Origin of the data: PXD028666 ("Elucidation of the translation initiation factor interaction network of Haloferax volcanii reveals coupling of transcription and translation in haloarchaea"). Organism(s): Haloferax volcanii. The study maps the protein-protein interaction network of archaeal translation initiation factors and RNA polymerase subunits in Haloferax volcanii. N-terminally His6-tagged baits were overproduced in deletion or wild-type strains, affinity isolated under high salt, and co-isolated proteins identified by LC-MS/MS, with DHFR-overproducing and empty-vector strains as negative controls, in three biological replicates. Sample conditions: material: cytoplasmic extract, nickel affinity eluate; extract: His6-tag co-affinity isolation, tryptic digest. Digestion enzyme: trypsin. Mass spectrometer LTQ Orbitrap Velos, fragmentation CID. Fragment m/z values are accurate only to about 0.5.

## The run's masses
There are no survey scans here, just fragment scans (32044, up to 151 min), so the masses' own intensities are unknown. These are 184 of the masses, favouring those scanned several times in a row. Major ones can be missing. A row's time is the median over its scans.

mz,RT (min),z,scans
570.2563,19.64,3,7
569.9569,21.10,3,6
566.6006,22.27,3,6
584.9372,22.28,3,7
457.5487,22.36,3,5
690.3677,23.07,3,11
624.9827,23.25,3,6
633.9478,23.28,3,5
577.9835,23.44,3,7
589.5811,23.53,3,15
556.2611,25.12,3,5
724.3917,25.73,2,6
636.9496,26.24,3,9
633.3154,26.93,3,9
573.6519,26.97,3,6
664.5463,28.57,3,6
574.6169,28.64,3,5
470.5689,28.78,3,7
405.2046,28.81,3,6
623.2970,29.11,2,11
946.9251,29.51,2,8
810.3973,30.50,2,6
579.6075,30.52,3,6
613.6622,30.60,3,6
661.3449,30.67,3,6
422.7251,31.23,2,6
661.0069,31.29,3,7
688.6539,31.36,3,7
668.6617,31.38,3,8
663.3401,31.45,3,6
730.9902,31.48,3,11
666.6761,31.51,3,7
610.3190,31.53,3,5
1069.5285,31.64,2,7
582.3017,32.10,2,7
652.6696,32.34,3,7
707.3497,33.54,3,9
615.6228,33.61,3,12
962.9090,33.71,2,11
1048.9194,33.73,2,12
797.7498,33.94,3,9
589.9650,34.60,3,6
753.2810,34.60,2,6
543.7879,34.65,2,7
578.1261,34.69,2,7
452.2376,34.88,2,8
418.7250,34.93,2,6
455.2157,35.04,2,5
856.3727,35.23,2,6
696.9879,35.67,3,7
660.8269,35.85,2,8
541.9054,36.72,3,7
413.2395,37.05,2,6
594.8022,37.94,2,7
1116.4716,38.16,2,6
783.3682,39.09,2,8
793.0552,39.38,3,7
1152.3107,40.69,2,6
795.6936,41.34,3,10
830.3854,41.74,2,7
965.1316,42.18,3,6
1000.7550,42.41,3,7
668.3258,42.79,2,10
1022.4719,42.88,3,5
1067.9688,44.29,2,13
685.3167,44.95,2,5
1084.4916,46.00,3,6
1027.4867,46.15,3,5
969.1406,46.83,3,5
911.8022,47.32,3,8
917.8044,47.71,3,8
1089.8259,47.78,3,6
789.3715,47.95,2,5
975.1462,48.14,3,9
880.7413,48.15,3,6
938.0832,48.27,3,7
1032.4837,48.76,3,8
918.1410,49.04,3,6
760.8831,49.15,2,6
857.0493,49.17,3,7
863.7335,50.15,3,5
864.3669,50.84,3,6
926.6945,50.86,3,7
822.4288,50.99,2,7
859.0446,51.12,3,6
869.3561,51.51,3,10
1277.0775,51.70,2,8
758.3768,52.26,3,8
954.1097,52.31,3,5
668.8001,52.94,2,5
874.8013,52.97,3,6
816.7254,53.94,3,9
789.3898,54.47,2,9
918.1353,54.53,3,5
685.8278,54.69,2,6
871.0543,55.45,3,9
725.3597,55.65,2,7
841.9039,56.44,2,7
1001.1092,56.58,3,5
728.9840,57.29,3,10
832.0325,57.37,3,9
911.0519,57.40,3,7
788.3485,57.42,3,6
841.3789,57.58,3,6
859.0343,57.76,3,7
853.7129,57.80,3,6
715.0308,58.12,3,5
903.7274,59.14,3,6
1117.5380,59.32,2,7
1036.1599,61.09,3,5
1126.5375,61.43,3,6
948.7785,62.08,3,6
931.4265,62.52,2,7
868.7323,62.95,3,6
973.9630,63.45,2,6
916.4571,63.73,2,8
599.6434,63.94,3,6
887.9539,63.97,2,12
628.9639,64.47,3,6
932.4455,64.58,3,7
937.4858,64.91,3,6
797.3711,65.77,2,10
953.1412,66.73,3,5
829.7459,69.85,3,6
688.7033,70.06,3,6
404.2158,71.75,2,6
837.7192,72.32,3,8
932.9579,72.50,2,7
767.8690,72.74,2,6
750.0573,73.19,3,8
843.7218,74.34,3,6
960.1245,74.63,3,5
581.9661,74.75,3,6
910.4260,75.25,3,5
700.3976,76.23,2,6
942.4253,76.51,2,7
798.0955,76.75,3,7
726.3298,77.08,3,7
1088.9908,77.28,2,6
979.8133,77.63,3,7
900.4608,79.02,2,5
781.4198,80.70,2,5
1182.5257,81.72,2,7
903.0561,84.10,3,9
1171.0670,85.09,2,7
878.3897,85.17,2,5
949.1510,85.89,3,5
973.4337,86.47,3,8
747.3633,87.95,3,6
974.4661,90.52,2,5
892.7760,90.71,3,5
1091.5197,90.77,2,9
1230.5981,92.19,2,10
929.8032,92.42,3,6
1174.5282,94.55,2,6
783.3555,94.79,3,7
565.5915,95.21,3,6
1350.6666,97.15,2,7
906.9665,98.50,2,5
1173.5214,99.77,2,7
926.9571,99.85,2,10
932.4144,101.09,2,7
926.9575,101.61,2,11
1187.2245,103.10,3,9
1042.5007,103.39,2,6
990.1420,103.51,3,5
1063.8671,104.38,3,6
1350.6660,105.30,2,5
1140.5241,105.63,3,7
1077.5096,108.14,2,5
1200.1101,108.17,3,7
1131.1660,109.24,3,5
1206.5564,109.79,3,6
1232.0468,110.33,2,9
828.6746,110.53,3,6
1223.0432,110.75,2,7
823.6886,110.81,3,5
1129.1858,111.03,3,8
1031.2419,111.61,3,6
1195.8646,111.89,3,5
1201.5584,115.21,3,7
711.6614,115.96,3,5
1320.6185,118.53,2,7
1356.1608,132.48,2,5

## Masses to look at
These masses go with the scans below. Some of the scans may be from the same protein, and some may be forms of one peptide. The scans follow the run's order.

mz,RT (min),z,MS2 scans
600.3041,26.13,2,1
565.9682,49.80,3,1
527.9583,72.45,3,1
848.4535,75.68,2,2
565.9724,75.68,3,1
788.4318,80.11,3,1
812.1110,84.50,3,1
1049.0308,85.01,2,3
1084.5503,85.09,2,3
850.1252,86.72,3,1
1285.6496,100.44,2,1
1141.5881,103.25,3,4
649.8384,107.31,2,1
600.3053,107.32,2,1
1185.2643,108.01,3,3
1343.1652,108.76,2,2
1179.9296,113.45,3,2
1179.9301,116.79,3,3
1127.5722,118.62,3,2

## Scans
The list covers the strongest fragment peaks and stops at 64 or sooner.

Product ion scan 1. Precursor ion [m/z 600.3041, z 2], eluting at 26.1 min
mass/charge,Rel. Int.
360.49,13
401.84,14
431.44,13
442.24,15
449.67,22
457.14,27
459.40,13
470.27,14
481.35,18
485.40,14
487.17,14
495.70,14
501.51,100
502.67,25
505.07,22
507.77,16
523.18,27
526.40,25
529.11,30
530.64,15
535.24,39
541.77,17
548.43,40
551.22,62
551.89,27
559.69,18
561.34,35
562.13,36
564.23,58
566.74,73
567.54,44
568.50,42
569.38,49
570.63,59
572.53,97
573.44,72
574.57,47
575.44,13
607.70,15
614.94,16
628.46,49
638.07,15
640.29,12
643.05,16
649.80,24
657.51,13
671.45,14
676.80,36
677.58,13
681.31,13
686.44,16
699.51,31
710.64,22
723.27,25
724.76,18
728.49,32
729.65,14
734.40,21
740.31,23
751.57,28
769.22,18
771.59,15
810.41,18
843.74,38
Fragment assignments: 501.51 y4; 572.53 y5 +A; 671.45 y6 +V; 728.49 y7 +G; 843.74 y8 +D; 551.22 y11++ +AAD; 628.46 b7; 699.51 b8 +A; 502.67 y4 isotope; 729.65 y7 isotope
Interpretation: VAADDGVAPQTR (confidence 99%)

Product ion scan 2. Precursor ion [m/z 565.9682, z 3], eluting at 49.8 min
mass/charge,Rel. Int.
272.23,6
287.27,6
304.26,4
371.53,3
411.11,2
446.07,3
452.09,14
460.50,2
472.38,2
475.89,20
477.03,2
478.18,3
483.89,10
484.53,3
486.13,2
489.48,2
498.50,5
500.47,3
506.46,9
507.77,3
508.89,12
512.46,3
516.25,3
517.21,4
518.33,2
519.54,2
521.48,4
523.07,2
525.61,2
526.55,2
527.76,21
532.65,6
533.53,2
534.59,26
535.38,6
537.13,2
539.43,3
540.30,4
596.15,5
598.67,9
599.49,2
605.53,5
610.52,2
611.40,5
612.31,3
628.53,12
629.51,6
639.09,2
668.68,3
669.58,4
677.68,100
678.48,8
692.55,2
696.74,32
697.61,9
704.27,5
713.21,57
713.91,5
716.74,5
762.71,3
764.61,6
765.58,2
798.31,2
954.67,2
Fragment assignments: 506.46 y4; 605.53 y5 +V; 677.68 y11++; 452.09 y11+++; 713.21 y12++ +A; 475.89 y12+++; 508.89 y13+++ +V; 527.76 y14+++ +G; 272.23 b3 +DGV; 954.67 b9
Interpretation: DGVAPQTREHVFLAR (confidence 99%)

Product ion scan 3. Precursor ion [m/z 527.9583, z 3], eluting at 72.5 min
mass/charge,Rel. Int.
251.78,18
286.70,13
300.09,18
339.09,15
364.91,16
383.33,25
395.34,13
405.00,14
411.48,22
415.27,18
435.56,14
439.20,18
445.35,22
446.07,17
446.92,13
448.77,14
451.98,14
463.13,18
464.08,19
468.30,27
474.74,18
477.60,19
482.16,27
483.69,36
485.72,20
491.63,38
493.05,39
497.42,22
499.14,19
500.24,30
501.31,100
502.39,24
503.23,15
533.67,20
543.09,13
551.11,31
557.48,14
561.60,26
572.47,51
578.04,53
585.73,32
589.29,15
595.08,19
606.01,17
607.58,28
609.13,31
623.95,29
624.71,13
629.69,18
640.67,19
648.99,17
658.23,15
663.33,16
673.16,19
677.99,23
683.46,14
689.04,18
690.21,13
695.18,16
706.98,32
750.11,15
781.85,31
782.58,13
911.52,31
Fragment assignments: 501.31 y4; 572.47 y5 +A; 551.11 y11++; 383.33 b4; 911.52 b10; 502.39 y4 isotope
Interpretation: AVLVVAADDGVAPQTR (confidence 45%)

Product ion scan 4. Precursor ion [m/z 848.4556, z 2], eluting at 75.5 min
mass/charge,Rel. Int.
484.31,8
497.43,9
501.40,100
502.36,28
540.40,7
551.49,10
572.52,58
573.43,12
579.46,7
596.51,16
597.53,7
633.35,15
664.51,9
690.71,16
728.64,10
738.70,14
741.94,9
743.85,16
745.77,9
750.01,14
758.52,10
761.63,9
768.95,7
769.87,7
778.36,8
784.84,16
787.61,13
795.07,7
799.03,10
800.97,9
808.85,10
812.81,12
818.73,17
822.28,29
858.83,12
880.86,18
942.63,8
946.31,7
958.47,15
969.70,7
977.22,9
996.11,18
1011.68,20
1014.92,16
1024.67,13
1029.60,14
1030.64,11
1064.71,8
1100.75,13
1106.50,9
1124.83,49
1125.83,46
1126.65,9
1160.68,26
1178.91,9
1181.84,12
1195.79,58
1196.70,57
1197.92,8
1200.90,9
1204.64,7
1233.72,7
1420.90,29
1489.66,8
Compared with scan 1, the neutral mass is about 496.30 Da heavier. The peaks in common include scan 1's y4, y5 and y7. Moved by the same mass: scan 1's b7 to 1124.83 (b12 here), b8 to 1195.79 (b13 here).
Fragment assignments: 501.40 y4; 572.52 y5 +A; 728.64 y7 +GV; 958.47 y9 +DD; 1029.60 y10 +A; 1100.75 y11 +A; 497.43 b5; 596.51 b6 +V; 738.70 b8 +AA; 1124.83 b12; 1195.79 b13 +A; 1420.90 b15 +PQ; 484.31 y4-NH3; 1011.68 y10-H2O; 579.46 b6-NH3; 502.36 y4 isotope; 573.43 y5 isotope; 597.53 b6 isotope; 1030.64 y10 isotope
Interpretation: NAVLVVAADDGVAPQTR (confidence 99%)

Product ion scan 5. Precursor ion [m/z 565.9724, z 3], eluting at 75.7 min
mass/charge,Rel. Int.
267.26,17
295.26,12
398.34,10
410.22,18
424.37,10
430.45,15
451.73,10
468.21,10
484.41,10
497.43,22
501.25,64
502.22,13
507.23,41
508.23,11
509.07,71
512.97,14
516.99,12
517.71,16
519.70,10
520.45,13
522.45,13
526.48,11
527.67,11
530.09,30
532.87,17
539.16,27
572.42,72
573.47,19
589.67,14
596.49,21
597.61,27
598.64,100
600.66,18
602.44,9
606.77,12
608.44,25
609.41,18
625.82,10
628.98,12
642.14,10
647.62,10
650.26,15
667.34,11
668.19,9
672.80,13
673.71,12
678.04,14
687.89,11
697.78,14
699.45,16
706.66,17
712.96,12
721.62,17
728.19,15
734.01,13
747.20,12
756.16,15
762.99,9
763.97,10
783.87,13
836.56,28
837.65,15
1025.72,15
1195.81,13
Same neutral mass as scan 4, in a different charge state and at about the same time. The peaks in common include that scan's b5, b6, b13, y4 and y5.
Fragment assignments: 501.25 y4; 572.42 y5 +A; 600.66 y12++; 650.26 y13++ +V; 706.66 y14++ +L; 756.16 y15++ +V; 398.34 b4; 497.43 b5 +V; 596.49 b6 +V; 667.34 b7 +A; 1025.72 b11; 1195.81 b13 +VA; 598.64 b13++; 267.26 b3-H2O; 502.22 y4 isotope; 573.47 y5 isotope
Interpretation: NAVLVVAADDGVAPQTR (confidence 99%)

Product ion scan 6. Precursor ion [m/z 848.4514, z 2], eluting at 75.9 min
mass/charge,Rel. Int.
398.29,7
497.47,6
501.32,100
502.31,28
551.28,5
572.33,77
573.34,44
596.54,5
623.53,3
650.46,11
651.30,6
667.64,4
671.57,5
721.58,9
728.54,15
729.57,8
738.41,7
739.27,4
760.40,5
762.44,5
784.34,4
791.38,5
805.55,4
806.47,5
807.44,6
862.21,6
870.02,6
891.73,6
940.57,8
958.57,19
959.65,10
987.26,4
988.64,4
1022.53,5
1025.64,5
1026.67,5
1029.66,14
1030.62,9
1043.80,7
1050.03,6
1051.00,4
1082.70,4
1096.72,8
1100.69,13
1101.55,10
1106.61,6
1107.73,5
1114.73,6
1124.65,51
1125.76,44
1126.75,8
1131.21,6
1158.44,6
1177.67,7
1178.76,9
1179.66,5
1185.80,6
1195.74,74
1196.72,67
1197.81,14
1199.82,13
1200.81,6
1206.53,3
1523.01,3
The same neutral mass as scan 5, in a different charge state and at about the same time. Recurring here: that scan's b4, b5, b6, b7, b11, b13, y4 and y5.
Fragment assignments: 501.32 y4; 572.33 y5 +A; 671.57 y6 +V; 728.54 y7 +G; 958.57 y9 +DD; 1029.66 y10 +A; 1100.69 y11 +A; 1199.82 y12 +V; 398.29 b4; 497.47 b5 +V; 596.54 b6 +V; 667.64 b7 +A; 738.41 b8 +A; 1025.64 b11 +DDG; 1124.65 b12 +V; 1195.74 b13 +A; 1082.70 y11-H2O; 650.46 b7-NH3; 721.58 b8-NH3; 1106.61 b12-H2O; 1177.67 b13-H2O; 1178.76 b13-NH3; 1096.72 a12; 940.57 y9-H2O or a10; 502.31 y4 isotope; 651.30 b7-NH3 isotope; 729.57 y7 isotope; 739.27 b8 isotope; 959.65 y9 isotope; 1030.62 y10 isotope; 1101.55 y11 isotope; 1125.76 b12 isotope; 1179.66 b13-NH3 isotope; 1196.72 b13 isotope; 1200.81 y12 isotope
Interpretation: NAVLVVAADDGVAPQTR (confidence 99%)

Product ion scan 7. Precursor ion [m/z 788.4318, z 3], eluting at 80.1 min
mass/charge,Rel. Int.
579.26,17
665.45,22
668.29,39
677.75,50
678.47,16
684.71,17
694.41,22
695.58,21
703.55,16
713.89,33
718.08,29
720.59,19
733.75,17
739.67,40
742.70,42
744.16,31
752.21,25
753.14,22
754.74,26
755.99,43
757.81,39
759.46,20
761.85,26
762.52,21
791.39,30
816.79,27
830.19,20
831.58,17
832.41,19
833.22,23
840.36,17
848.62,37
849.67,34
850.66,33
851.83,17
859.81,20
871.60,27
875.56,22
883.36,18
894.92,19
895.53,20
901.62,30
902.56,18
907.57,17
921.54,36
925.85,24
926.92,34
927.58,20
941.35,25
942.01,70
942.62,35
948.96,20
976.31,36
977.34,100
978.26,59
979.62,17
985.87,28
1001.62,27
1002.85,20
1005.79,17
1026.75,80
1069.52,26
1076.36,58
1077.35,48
Fragment assignments: 677.75 y11++; 762.52 y13++ +VA; 791.39 y14++ +G; 848.62 y15++ +D; 977.34 y18++ +AAD; 1026.75 y19++ +V; 1076.36 y20++ +V; 668.29 b7; 840.36 b9 +DG
Interpretation: VLVVAADDGVAPQTREHVFLAR (confidence 99%)

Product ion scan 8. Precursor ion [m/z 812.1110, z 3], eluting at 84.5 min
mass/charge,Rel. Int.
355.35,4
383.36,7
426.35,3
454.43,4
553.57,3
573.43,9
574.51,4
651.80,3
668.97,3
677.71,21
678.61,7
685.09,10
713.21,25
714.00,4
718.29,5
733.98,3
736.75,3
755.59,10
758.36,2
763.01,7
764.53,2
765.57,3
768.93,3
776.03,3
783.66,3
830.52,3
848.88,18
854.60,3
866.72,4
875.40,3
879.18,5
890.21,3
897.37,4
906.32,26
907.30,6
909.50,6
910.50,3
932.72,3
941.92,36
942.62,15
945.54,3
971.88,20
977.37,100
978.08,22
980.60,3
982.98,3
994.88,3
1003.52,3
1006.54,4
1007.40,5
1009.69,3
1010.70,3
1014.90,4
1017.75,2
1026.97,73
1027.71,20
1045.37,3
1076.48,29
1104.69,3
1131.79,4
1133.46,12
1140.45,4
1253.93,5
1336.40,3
Against scan 7, the neutral mass is about 71.04 Da heavier. Shared peaks include that scan's y11++, y15++, y18++, y19++ and y20++.
Fragment assignments: 1027.71 y8; 677.71 y11++ +PQT; 713.21 y12++ +A; 848.88 y15++ +DGV; 941.92 y17++ +AD; 977.37 y18++ +A; 1026.97 y19++ +V; 685.09 y19+++; 1076.48 y20++ +V; 755.59 y21+++ +L; 383.36 b4; 906.32 y16++ or b18-H2O++
Interpretation: AVLVVAADDGVAPQTREHVFLAR (confidence 90%)

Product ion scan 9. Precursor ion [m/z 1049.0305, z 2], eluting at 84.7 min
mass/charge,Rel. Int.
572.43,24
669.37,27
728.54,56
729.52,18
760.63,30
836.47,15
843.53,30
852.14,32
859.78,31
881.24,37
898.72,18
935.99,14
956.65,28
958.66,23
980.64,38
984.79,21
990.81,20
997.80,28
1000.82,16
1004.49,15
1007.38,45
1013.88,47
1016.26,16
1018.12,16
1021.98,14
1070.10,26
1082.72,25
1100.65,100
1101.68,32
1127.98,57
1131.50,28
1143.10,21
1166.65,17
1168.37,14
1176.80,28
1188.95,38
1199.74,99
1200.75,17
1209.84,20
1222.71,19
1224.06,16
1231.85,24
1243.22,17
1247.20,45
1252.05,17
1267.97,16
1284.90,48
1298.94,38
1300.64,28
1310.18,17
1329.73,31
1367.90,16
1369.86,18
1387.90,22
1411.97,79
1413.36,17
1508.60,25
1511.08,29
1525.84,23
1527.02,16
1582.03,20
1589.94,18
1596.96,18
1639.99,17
Against scan 4, the neutral mass is about 401.15 Da heavier. The peaks in common include that scan's y5, y7, y9 and y11. Moved by the same mass: that scan's b5 to 898.72 (b9 here), b6 to 997.80 (b10 here), b12 to 1525.84 (b16 here), b13 to 1596.96 (b17 here).
Fragment assignments: 572.43 y5; 728.54 y7 +GV; 843.53 y8 +D; 958.66 y9 +D; 1100.65 y11 +AA; 1199.74 y12 +V; 1298.94 y13 +V; 1411.97 y14 +L; 1511.08 y15 +V; 1582.03 y16 +A; 898.72 b9; 997.80 b10 +V; 1369.86 b14; 1525.84 b16 +GV; 1596.96 b17 +A; 1082.72 y11-H2O; 669.37 b7-NH3; 729.52 y7 isotope; 1101.68 y11 isotope; 1200.75 y12 isotope; 1527.02 b16 isotope
Interpretation: SQADNAVLVVAADDGVAPQTR (confidence 99%)

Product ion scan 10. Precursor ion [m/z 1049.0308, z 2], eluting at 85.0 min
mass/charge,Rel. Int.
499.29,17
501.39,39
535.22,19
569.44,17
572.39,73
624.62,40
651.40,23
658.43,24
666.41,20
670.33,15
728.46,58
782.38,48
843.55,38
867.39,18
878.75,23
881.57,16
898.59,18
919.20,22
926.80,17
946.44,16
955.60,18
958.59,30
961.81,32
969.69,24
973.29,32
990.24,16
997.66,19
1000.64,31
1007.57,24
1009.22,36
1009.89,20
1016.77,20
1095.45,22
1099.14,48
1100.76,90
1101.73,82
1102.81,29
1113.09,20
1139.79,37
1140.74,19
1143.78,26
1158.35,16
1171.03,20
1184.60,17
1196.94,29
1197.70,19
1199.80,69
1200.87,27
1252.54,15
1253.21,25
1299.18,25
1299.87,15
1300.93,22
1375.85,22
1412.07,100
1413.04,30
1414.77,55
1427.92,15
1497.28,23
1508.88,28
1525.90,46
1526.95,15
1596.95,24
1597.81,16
The same precursor as scan 9 and at about the same time. Shared peaks include that scan's b17, y5, y7, y8, y9, y11, y12 and y14.
Fragment assignments: 501.39 y4; 572.39 y5 +A; 728.46 y7 +GV; 843.55 y8 +D; 958.59 y9 +D; 1100.76 y11 +AA; 1199.80 y12 +V; 1412.07 y14 +LV; 898.59 b9; 997.66 b10 +V; 1139.79 b12 +AA; 1525.90 b16; 1596.95 b17 +A; 499.29 b5-NH3; 569.44 b6-H2O; 881.57 b9-NH3; 1508.88 b16-NH3; 658.43 a7; 1140.74 b12 isotope; 1200.87 y12 isotope; 1413.04 y14 isotope; 1526.95 b16 isotope; 1597.81 b17 isotope
Interpretation: SQADNAVLVVAADDGVAPQTR (confidence 90%)

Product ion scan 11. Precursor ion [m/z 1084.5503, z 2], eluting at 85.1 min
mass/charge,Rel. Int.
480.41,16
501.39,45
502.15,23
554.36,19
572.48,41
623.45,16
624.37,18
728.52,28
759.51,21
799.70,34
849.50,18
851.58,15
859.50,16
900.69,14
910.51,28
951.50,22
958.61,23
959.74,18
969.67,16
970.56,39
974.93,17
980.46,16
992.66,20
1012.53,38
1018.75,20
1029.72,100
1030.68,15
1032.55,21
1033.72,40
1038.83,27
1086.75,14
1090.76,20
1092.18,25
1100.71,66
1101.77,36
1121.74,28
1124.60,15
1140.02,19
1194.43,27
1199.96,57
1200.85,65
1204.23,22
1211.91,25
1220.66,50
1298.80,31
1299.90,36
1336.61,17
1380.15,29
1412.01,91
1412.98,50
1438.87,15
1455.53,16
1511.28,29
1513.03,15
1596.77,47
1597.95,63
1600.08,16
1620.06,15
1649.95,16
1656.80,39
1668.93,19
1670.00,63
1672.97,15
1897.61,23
Against scan 10, this peptide measures about 71.04 Da heavier. The peaks in common include that scan's y4, y5, y7, y9, y11, y12 and y14. Shifted by that mass: scan 10's b9 to 969.67 (b10 here), b16 to 1596.77 (b17 here).
Fragment assignments: 501.39 y4; 572.48 y5 +A; 728.52 y7 +GV; 958.61 y9 +DD; 1029.72 y10 +A; 1100.71 y11 +A; 1199.96 y12 +V; 1298.80 y13 +V; 1412.01 y14 +L; 969.67 b10; 1596.77 b17; 951.50 b10-H2O; 1121.74 b12-H2O; 1649.95 b18-H2O; 1030.68 y10 isotope; 1101.77 y11 isotope; 1412.98 y14 isotope
Interpretation: ASQADNAVLVVAADDGVAPQTR (confidence 90%)

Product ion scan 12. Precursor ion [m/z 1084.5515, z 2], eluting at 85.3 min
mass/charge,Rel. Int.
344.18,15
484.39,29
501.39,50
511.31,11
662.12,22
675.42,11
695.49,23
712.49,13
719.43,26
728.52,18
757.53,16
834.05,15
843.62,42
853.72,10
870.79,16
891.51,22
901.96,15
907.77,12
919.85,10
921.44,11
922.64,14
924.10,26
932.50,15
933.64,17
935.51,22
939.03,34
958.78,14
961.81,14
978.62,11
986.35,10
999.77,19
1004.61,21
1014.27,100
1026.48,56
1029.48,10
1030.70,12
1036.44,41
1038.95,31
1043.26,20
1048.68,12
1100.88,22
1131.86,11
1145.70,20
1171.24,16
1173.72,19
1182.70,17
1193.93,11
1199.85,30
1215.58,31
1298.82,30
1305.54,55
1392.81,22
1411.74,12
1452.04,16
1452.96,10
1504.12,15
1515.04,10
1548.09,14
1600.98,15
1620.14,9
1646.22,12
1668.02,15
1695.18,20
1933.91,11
The same precursor as scan 11 and at about the same time. The peaks in common include scan 11's y4, y7, y12 and y13.
Fragment assignments: 501.39 y4; 728.52 y7 +GVA; 843.62 y8 +D; 1199.85 y12; 1298.82 y13 +V; 757.53 b8; 1668.02 b18; 484.39 y4-NH3; 1182.70 y12-NH3
Interpretation: ASQADNAVLVVAADDGVAPQTR (confidence 90%)

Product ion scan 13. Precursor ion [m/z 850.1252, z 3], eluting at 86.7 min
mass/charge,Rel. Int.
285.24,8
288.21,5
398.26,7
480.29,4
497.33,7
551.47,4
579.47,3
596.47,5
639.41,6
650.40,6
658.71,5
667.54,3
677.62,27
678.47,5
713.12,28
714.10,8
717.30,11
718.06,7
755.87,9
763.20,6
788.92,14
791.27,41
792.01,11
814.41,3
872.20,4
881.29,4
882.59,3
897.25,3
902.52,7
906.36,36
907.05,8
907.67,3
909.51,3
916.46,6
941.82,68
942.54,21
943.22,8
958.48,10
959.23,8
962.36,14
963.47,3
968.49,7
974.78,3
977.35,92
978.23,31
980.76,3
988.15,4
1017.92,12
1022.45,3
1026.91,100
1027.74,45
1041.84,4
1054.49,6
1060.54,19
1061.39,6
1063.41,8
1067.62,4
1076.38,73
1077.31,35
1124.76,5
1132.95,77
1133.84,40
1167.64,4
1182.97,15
Relative to scan 8, this peptide measures about 114.04 Da heavier. Shared peaks include scan 8's y11++, y12++, y17++, y18++, y19++ and y20++. Shifted by that mass, divided by the ion's charge: that scan's b4 to 497.33 (b5 here), y15++ to 906.36 (y16++ here).
Fragment assignments: 677.62 y11++; 713.12 y12++ +A; 791.27 y14++ +GV; 906.36 y16++ +DD; 941.82 y17++ +A; 977.35 y18++ +A; 1026.91 y19++ +V; 1076.38 y20++ +V; 1132.95 y21++ +L; 285.24 b3 +NAV; 398.26 b4 +L; 497.33 b5 +V; 596.47 b6 +V; 667.54 b7 +A; 968.49 b10 +ADD; 480.29 b5-NH3; 650.40 b7-NH3; 1017.92 y19-H2O++ or y19-NH3++
Interpretation: NAVLVVAADDGVAPQTREHVFLAR (confidence 90%)

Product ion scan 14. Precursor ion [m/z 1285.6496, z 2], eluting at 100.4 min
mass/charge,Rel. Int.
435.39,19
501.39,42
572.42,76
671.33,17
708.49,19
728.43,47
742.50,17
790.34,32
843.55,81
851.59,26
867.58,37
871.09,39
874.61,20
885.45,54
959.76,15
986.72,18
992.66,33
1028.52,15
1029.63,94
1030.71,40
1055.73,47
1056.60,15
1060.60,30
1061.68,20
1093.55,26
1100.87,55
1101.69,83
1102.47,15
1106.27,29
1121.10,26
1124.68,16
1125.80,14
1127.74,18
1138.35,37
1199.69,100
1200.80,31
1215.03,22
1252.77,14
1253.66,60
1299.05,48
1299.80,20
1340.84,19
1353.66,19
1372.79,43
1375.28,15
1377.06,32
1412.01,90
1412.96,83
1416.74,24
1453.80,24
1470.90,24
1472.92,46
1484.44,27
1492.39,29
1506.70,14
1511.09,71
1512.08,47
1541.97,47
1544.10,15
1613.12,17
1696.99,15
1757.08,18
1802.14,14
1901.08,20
Compared with scan 12, this peptide measures about 402.20 Da heavier. The peaks in common include scan 12's y4, y7, y8 and y12.
Fragment assignments: 501.39 y4; 572.42 y5 +A; 728.43 y7 +GV; 843.55 y8 +D; 1029.63 y10 +AD; 1199.69 y12 +VA; 1412.01 y14 +LV; 1511.09 y15 +V; 1060.60 b11; 1470.90 b15; 1541.97 b16 +A; 742.50 b8-H2O; 1453.80 b15-NH3; 671.33 b7-H2O or y6; 1030.71 y10 isotope; 1061.68 b11 isotope; 1200.80 y12 isotope; 1412.96 y14 isotope; 1512.08 y15 isotope
Interpretation: MITGASQADNAVLVVAADDGVAPQTR (confidence 90%)

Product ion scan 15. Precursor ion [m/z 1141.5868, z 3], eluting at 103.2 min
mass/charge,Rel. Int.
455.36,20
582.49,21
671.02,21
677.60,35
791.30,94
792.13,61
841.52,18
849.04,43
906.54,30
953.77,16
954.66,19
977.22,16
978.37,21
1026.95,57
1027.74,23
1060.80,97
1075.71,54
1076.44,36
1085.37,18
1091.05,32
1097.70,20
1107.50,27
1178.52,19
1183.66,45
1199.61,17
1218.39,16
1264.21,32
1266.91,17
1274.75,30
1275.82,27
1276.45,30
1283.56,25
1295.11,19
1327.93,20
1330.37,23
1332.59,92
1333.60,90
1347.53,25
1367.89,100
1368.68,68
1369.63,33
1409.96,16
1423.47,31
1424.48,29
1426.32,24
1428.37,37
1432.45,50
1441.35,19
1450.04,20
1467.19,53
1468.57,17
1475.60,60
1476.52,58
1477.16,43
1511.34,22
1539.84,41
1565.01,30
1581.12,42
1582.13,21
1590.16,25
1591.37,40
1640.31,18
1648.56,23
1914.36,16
Against scan 13, the neutral mass is about 874.38 Da heavier. The peaks in common include that scan's y11++, y18++ and y20++.
Fragment assignments: 677.60 y11++; 977.22 y18++; 1076.44 y20++ +VV; 1274.75 y24++; 1332.59 y25++ +D; 1367.89 y26++ +A; 1475.60 y28++ +SQ; 1590.16 y31++ +TGA; 1276.45 b26++; 1409.96 b28++ +EH
Interpretation: MITGASQADNAVLVVAADDGVAPQTREHVFLAR (confidence 90%)

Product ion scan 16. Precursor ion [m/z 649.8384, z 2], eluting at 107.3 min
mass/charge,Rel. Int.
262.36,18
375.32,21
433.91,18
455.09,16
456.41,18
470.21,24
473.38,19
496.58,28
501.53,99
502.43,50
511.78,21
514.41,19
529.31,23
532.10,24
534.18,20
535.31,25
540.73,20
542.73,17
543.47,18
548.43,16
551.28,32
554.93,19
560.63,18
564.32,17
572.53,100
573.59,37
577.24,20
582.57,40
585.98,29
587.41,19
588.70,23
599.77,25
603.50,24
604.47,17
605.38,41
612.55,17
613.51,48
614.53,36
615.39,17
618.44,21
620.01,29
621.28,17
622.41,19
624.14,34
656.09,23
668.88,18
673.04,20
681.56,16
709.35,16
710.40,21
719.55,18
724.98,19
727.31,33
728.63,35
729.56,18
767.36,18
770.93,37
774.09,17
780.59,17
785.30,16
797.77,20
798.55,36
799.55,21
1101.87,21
Fragment assignments: 501.53 y4; 572.53 y5 +A; 728.63 y7 +GV; 456.41 b5; 798.55 b9; 780.59 b9-H2O; 543.47 a6; 573.59 y5 isotope; 729.56 y7 isotope; 799.55 b9 isotope
Interpretation: VVAADDGVAPQTR (confidence 45%)

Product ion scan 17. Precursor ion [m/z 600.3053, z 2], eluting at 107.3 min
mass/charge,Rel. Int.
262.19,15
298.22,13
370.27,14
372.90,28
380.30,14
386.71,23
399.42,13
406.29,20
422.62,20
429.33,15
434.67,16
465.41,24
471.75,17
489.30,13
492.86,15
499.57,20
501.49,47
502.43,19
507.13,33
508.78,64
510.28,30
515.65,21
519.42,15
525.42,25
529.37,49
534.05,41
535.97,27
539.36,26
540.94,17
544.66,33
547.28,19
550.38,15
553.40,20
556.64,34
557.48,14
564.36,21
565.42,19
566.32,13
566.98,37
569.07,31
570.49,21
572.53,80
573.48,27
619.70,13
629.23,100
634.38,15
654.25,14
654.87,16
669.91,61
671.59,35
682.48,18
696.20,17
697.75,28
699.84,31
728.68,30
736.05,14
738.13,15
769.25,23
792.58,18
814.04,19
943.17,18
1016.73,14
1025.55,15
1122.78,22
The same precursor as scan 1, but 81 min later. The peaks in common include that scan's y4, y5, y6 and y7.
Fragment assignments: 501.49 y4; 572.53 y5 +A; 671.59 y6 +V; 728.68 y7 +G; 422.62 y8++ +D; 515.65 y10++ +AD; 529.37 b6; 1025.55 b11; 502.43 y4 isotope; 573.48 y5 isotope
Interpretation: VAADDGVAPQTR (confidence 98%)

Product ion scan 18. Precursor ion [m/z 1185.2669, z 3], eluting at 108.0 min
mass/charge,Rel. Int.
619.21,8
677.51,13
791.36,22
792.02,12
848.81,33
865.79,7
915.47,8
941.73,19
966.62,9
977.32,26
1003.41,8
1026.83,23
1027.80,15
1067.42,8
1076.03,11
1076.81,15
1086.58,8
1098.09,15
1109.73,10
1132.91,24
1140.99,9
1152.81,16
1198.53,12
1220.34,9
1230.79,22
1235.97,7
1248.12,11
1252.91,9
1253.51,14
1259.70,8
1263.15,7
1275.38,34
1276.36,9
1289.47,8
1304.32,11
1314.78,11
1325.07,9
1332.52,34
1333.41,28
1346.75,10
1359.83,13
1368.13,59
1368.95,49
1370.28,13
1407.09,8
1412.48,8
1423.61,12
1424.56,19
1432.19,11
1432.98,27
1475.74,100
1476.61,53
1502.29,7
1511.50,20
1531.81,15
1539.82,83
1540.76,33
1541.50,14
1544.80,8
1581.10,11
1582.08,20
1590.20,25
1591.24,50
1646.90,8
Compared with scan 15, the neutral mass is about 131.04 Da heavier. Shared peaks include scan 15's y20++, y25++ and y26++.
Fragment assignments: 848.81 y15++; 1076.81 y20++; 1275.38 y24++; 1332.52 y25++ +D; 1368.13 y26++ +A; 1432.19 y27++ +Q; 1511.50 y29++ +AS; 1539.82 y30++ +G; 1646.90 y32++ +IT; 1289.47 b13; 1407.09 b28++; 1502.29 y29-H2O++; 791.36 a8 or y14++
Interpretation: NM[+15.9949]ITGASQADNAVLVVAADDGVAPQ[+0.9840]TREHVFLAR (confidence 65%)

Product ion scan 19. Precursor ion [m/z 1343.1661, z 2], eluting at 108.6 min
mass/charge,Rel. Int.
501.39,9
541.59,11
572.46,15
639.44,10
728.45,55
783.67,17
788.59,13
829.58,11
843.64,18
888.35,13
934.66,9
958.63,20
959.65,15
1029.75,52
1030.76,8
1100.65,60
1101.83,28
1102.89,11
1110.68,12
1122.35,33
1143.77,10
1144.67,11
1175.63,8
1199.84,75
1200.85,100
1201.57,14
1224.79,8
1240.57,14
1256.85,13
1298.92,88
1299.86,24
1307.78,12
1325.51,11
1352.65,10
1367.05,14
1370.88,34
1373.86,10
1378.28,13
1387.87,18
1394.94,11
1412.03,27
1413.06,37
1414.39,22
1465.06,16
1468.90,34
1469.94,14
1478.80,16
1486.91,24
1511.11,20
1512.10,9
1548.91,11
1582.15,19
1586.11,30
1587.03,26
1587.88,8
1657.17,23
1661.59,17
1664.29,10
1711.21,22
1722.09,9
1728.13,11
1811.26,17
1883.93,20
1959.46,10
Fragment assignments: 728.45 y7; 843.64 y8 +D; 958.63 y9 +D; 1029.75 y10 +A; 1100.65 y11 +A; 1199.84 y12 +V; 1298.92 y13 +V; 1412.03 y14 +L; 1511.11 y15 +V; 1582.15 y16 +A; 1811.26 y18 +DN; 1175.63 b12; 1387.87 b14 +VL; 1486.91 b15 +V; 1586.11 b16 +V; 1657.17 b17 +A; 1728.13 b18 +A; 1394.94 y14-NH3; 1256.85 b13-H2O; 1370.88 b14-NH3; 1468.90 b15-H2O; 1711.21 b18-NH3; 501.39 b5-NH3 or y4; 572.46 y5 or b6-NH3; 959.65 y9 isotope; 1030.76 y10 isotope; 1101.83 y11 isotope; 1299.86 y13 isotope; 1512.10 y15 isotope; 1587.03 b16 isotope
Interpretation: N[+0.9840]MITGASQADNAVLVVAADDGVAPQTR (confidence 45%); else NMITGASQ[+0.9840]ADNAVLVVAADDGVAPQTR (confidence 40%); else NMITGASQADN[+0.9840]AVLVVAADDGVAPQTR (confidence 10%)
The site of the modification is ambiguous.

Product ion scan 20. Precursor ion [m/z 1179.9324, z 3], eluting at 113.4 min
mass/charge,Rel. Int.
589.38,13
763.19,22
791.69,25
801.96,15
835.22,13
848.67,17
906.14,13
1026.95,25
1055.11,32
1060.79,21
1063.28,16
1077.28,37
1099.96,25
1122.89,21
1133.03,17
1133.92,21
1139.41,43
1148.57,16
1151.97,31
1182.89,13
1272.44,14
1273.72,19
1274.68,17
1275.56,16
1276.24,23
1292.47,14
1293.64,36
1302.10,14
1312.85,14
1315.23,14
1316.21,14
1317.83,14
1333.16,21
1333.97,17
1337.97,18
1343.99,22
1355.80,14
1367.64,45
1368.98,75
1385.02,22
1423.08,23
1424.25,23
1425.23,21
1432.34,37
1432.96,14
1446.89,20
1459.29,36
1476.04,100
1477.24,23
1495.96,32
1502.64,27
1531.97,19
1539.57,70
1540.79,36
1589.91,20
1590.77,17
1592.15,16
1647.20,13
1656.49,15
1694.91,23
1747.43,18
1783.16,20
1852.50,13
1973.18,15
Fragment assignments: 763.19 y13++; 791.69 y14++ +G; 1133.03 y21++; 1182.89 y22++ +V; 1333.16 y25++ +DNA; 1432.34 y27++ +QA; 1476.04 y28++ +S; 1539.57 y30++ +GA; 1273.72 b13; 1026.95 y19++ or y30+++; 1060.79 y31+++ or b31+++; 1647.20 y32++ or b32++; 1274.68 b13 isotope
Interpretation: NMITGASQADNAVLVVAADDGVAPQ[+0.9840]TREHVFLAR (confidence 70%)

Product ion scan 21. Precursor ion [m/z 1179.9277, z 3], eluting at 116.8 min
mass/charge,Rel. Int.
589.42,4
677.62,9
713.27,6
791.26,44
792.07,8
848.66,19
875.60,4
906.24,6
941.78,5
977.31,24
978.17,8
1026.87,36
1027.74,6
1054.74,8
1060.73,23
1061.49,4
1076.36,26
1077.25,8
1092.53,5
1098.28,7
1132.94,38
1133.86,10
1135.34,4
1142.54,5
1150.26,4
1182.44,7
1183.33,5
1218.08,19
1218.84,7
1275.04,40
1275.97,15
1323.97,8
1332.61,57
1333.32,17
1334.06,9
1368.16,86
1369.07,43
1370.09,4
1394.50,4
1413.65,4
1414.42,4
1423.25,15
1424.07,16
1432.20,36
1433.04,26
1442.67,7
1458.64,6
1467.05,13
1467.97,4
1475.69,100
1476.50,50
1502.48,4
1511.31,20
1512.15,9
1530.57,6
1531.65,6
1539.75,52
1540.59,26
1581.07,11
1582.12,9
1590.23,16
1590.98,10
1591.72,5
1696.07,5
Against scan 15, the neutral mass is about 115.02 Da heavier. The peaks in common include scan 15's y18++, y20++, y24++, y25++, y26++ and y28++. Shifted by that mass, divided by the ion's charge: scan 15's b26++ to 1334.06 (b27++ here).
Fragment assignments: 977.31 y18++; 1076.36 y20++ +VV; 1132.94 y21++ +L; 1218.08 y23++ +AV; 1275.04 y24++ +N; 1332.61 y25++ +D; 1368.16 y26++ +A; 1432.20 y27++ +Q; 1475.69 y28++ +S; 1511.31 y29++ +A; 1539.75 y30++ +G; 1334.06 b27++; 1323.97 y25-H2O++; 1423.25 y27-H2O++; 1026.87 y19++ or y30+++; 1054.74 y31-H2O+++ or b31-H2O+++; 1060.73 y31+++ or b31+++; 1467.05 b29++ or y28-H2O++; 1590.23 b31++ or y31++
Interpretation: NMITGASQADNAVLVVAADDGVAPQ[+0.9840]TREHVFLAR (confidence 80%)

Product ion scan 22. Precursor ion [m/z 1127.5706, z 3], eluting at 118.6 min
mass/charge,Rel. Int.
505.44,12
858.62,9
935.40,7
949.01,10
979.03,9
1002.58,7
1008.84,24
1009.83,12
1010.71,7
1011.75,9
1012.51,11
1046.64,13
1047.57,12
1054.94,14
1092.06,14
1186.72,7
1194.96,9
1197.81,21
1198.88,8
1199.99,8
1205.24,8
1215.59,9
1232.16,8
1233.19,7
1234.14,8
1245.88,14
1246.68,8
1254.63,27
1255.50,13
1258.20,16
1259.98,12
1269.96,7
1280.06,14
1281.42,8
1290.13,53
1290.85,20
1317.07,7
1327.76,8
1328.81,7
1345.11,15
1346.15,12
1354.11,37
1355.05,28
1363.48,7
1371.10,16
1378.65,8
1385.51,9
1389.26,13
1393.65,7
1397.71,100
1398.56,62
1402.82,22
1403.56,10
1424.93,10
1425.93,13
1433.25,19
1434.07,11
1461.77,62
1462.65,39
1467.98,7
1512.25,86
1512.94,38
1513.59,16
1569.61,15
Fragment assignments: 1197.81 y10; 1424.93 y13 +GVA; 1054.94 y20++; 1254.63 y24++; 1290.13 y25++ +A; 1354.11 y26++ +Q; 1512.25 y30++; 979.03 b20++; 1205.24 b25++; 1198.88 y10 isotope
Interpretation: NMITGASQADNAVLVVAADDGVAPQTREHVFLA (confidence 40%)

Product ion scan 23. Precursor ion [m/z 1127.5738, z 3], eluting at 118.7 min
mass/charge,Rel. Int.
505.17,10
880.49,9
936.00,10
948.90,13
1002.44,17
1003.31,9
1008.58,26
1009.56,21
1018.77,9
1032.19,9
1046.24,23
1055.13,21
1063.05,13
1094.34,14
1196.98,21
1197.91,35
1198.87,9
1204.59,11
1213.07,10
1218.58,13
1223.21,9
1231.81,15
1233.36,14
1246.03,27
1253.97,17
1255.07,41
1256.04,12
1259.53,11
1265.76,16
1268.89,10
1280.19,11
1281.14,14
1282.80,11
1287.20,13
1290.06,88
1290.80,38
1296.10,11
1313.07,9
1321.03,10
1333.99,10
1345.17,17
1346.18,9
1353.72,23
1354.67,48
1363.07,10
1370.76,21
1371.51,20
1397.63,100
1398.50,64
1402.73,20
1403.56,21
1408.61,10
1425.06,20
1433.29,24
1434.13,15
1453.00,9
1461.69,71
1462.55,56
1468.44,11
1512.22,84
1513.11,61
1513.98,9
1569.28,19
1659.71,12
Fragment assignments: 1197.91 y10; 1268.89 y11 +A; 948.90 y18++; 1196.98 y23++; 1290.06 y25++ +AD; 1353.72 y26++ +Q; 1397.63 y27++ +S; 1461.69 y29++ +GA; 1512.22 y30++ +T; 1333.99 b27++; 1198.87 y10 isotope
Interpretation: NMITGASQADNAVLVVAADDGVAPQTREHVFLA (confidence 80%)

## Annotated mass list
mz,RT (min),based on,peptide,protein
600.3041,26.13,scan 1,VAADDGVAPQTR,tuf
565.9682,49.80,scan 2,DGVAPQTREHVFLAR,tuf
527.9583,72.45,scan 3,AVLVVAADDGVAPQTR (only a guess),"tuf, if the peptide is right"
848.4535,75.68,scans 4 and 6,NAVLVVAADDGVAPQTR,tuf
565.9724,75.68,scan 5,NAVLVVAADDGVAPQTR,tuf
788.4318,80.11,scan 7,VLVVAADDGVAPQTREHVFLAR,tuf
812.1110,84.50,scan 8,AVLVVAADDGVAPQTREHVFLAR,tuf
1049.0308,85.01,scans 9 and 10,SQADNAVLVVAADDGVAPQTR,tuf
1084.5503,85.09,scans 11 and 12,ASQADNAVLVVAADDGVAPQTR,tuf
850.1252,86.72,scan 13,NAVLVVAADDGVAPQTREHVFLAR,tuf
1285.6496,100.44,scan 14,MITGASQADNAVLVVAADDGVAPQTR,tuf
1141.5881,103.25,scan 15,MITGASQADNAVLVVAADDGVAPQTREHVFLAR,tuf
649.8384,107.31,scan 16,VVAADDGVAPQTR (only a guess),"tuf, if the peptide is right"
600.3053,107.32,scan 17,VAADDGVAPQTR,tuf
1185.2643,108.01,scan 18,NM[+15.9949]ITGASQADNAVLVVAADDGVAPQ[+0.9840]TREHVFLAR (uncertain),"tuf, if the peptide is right"
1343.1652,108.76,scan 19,N[+0.9840]MITGASQADNAVLVVAADDGVAPQTR (site uncertain),tuf
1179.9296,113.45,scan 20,NMITGASQADNAVLVVAADDGVAPQ[+0.9840]TREHVFLAR (uncertain),"tuf, if the peptide is right"
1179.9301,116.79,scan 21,NMITGASQADNAVLVVAADDGVAPQ[+0.9840]TREHVFLAR (uncertain),"tuf, if the peptide is right"
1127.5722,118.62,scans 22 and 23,NMITGASQADNAVLVVAADDGVAPQTREHVFLA (uncertain),"tuf, if the peptide is right"

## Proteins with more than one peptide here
- Scans 1, 2, 4, 5, 6, 7, 8, 9, 10, 11, 12, 13, 14, 15, 17 and 19: 11 peptides of Elongation factor 1-alpha (tuf, A0A6C0USX6). These scans cover residues 100-133 of its 421 residues. Scans 3, 16, 18, 20, 21, 22 and 23 may belong here too.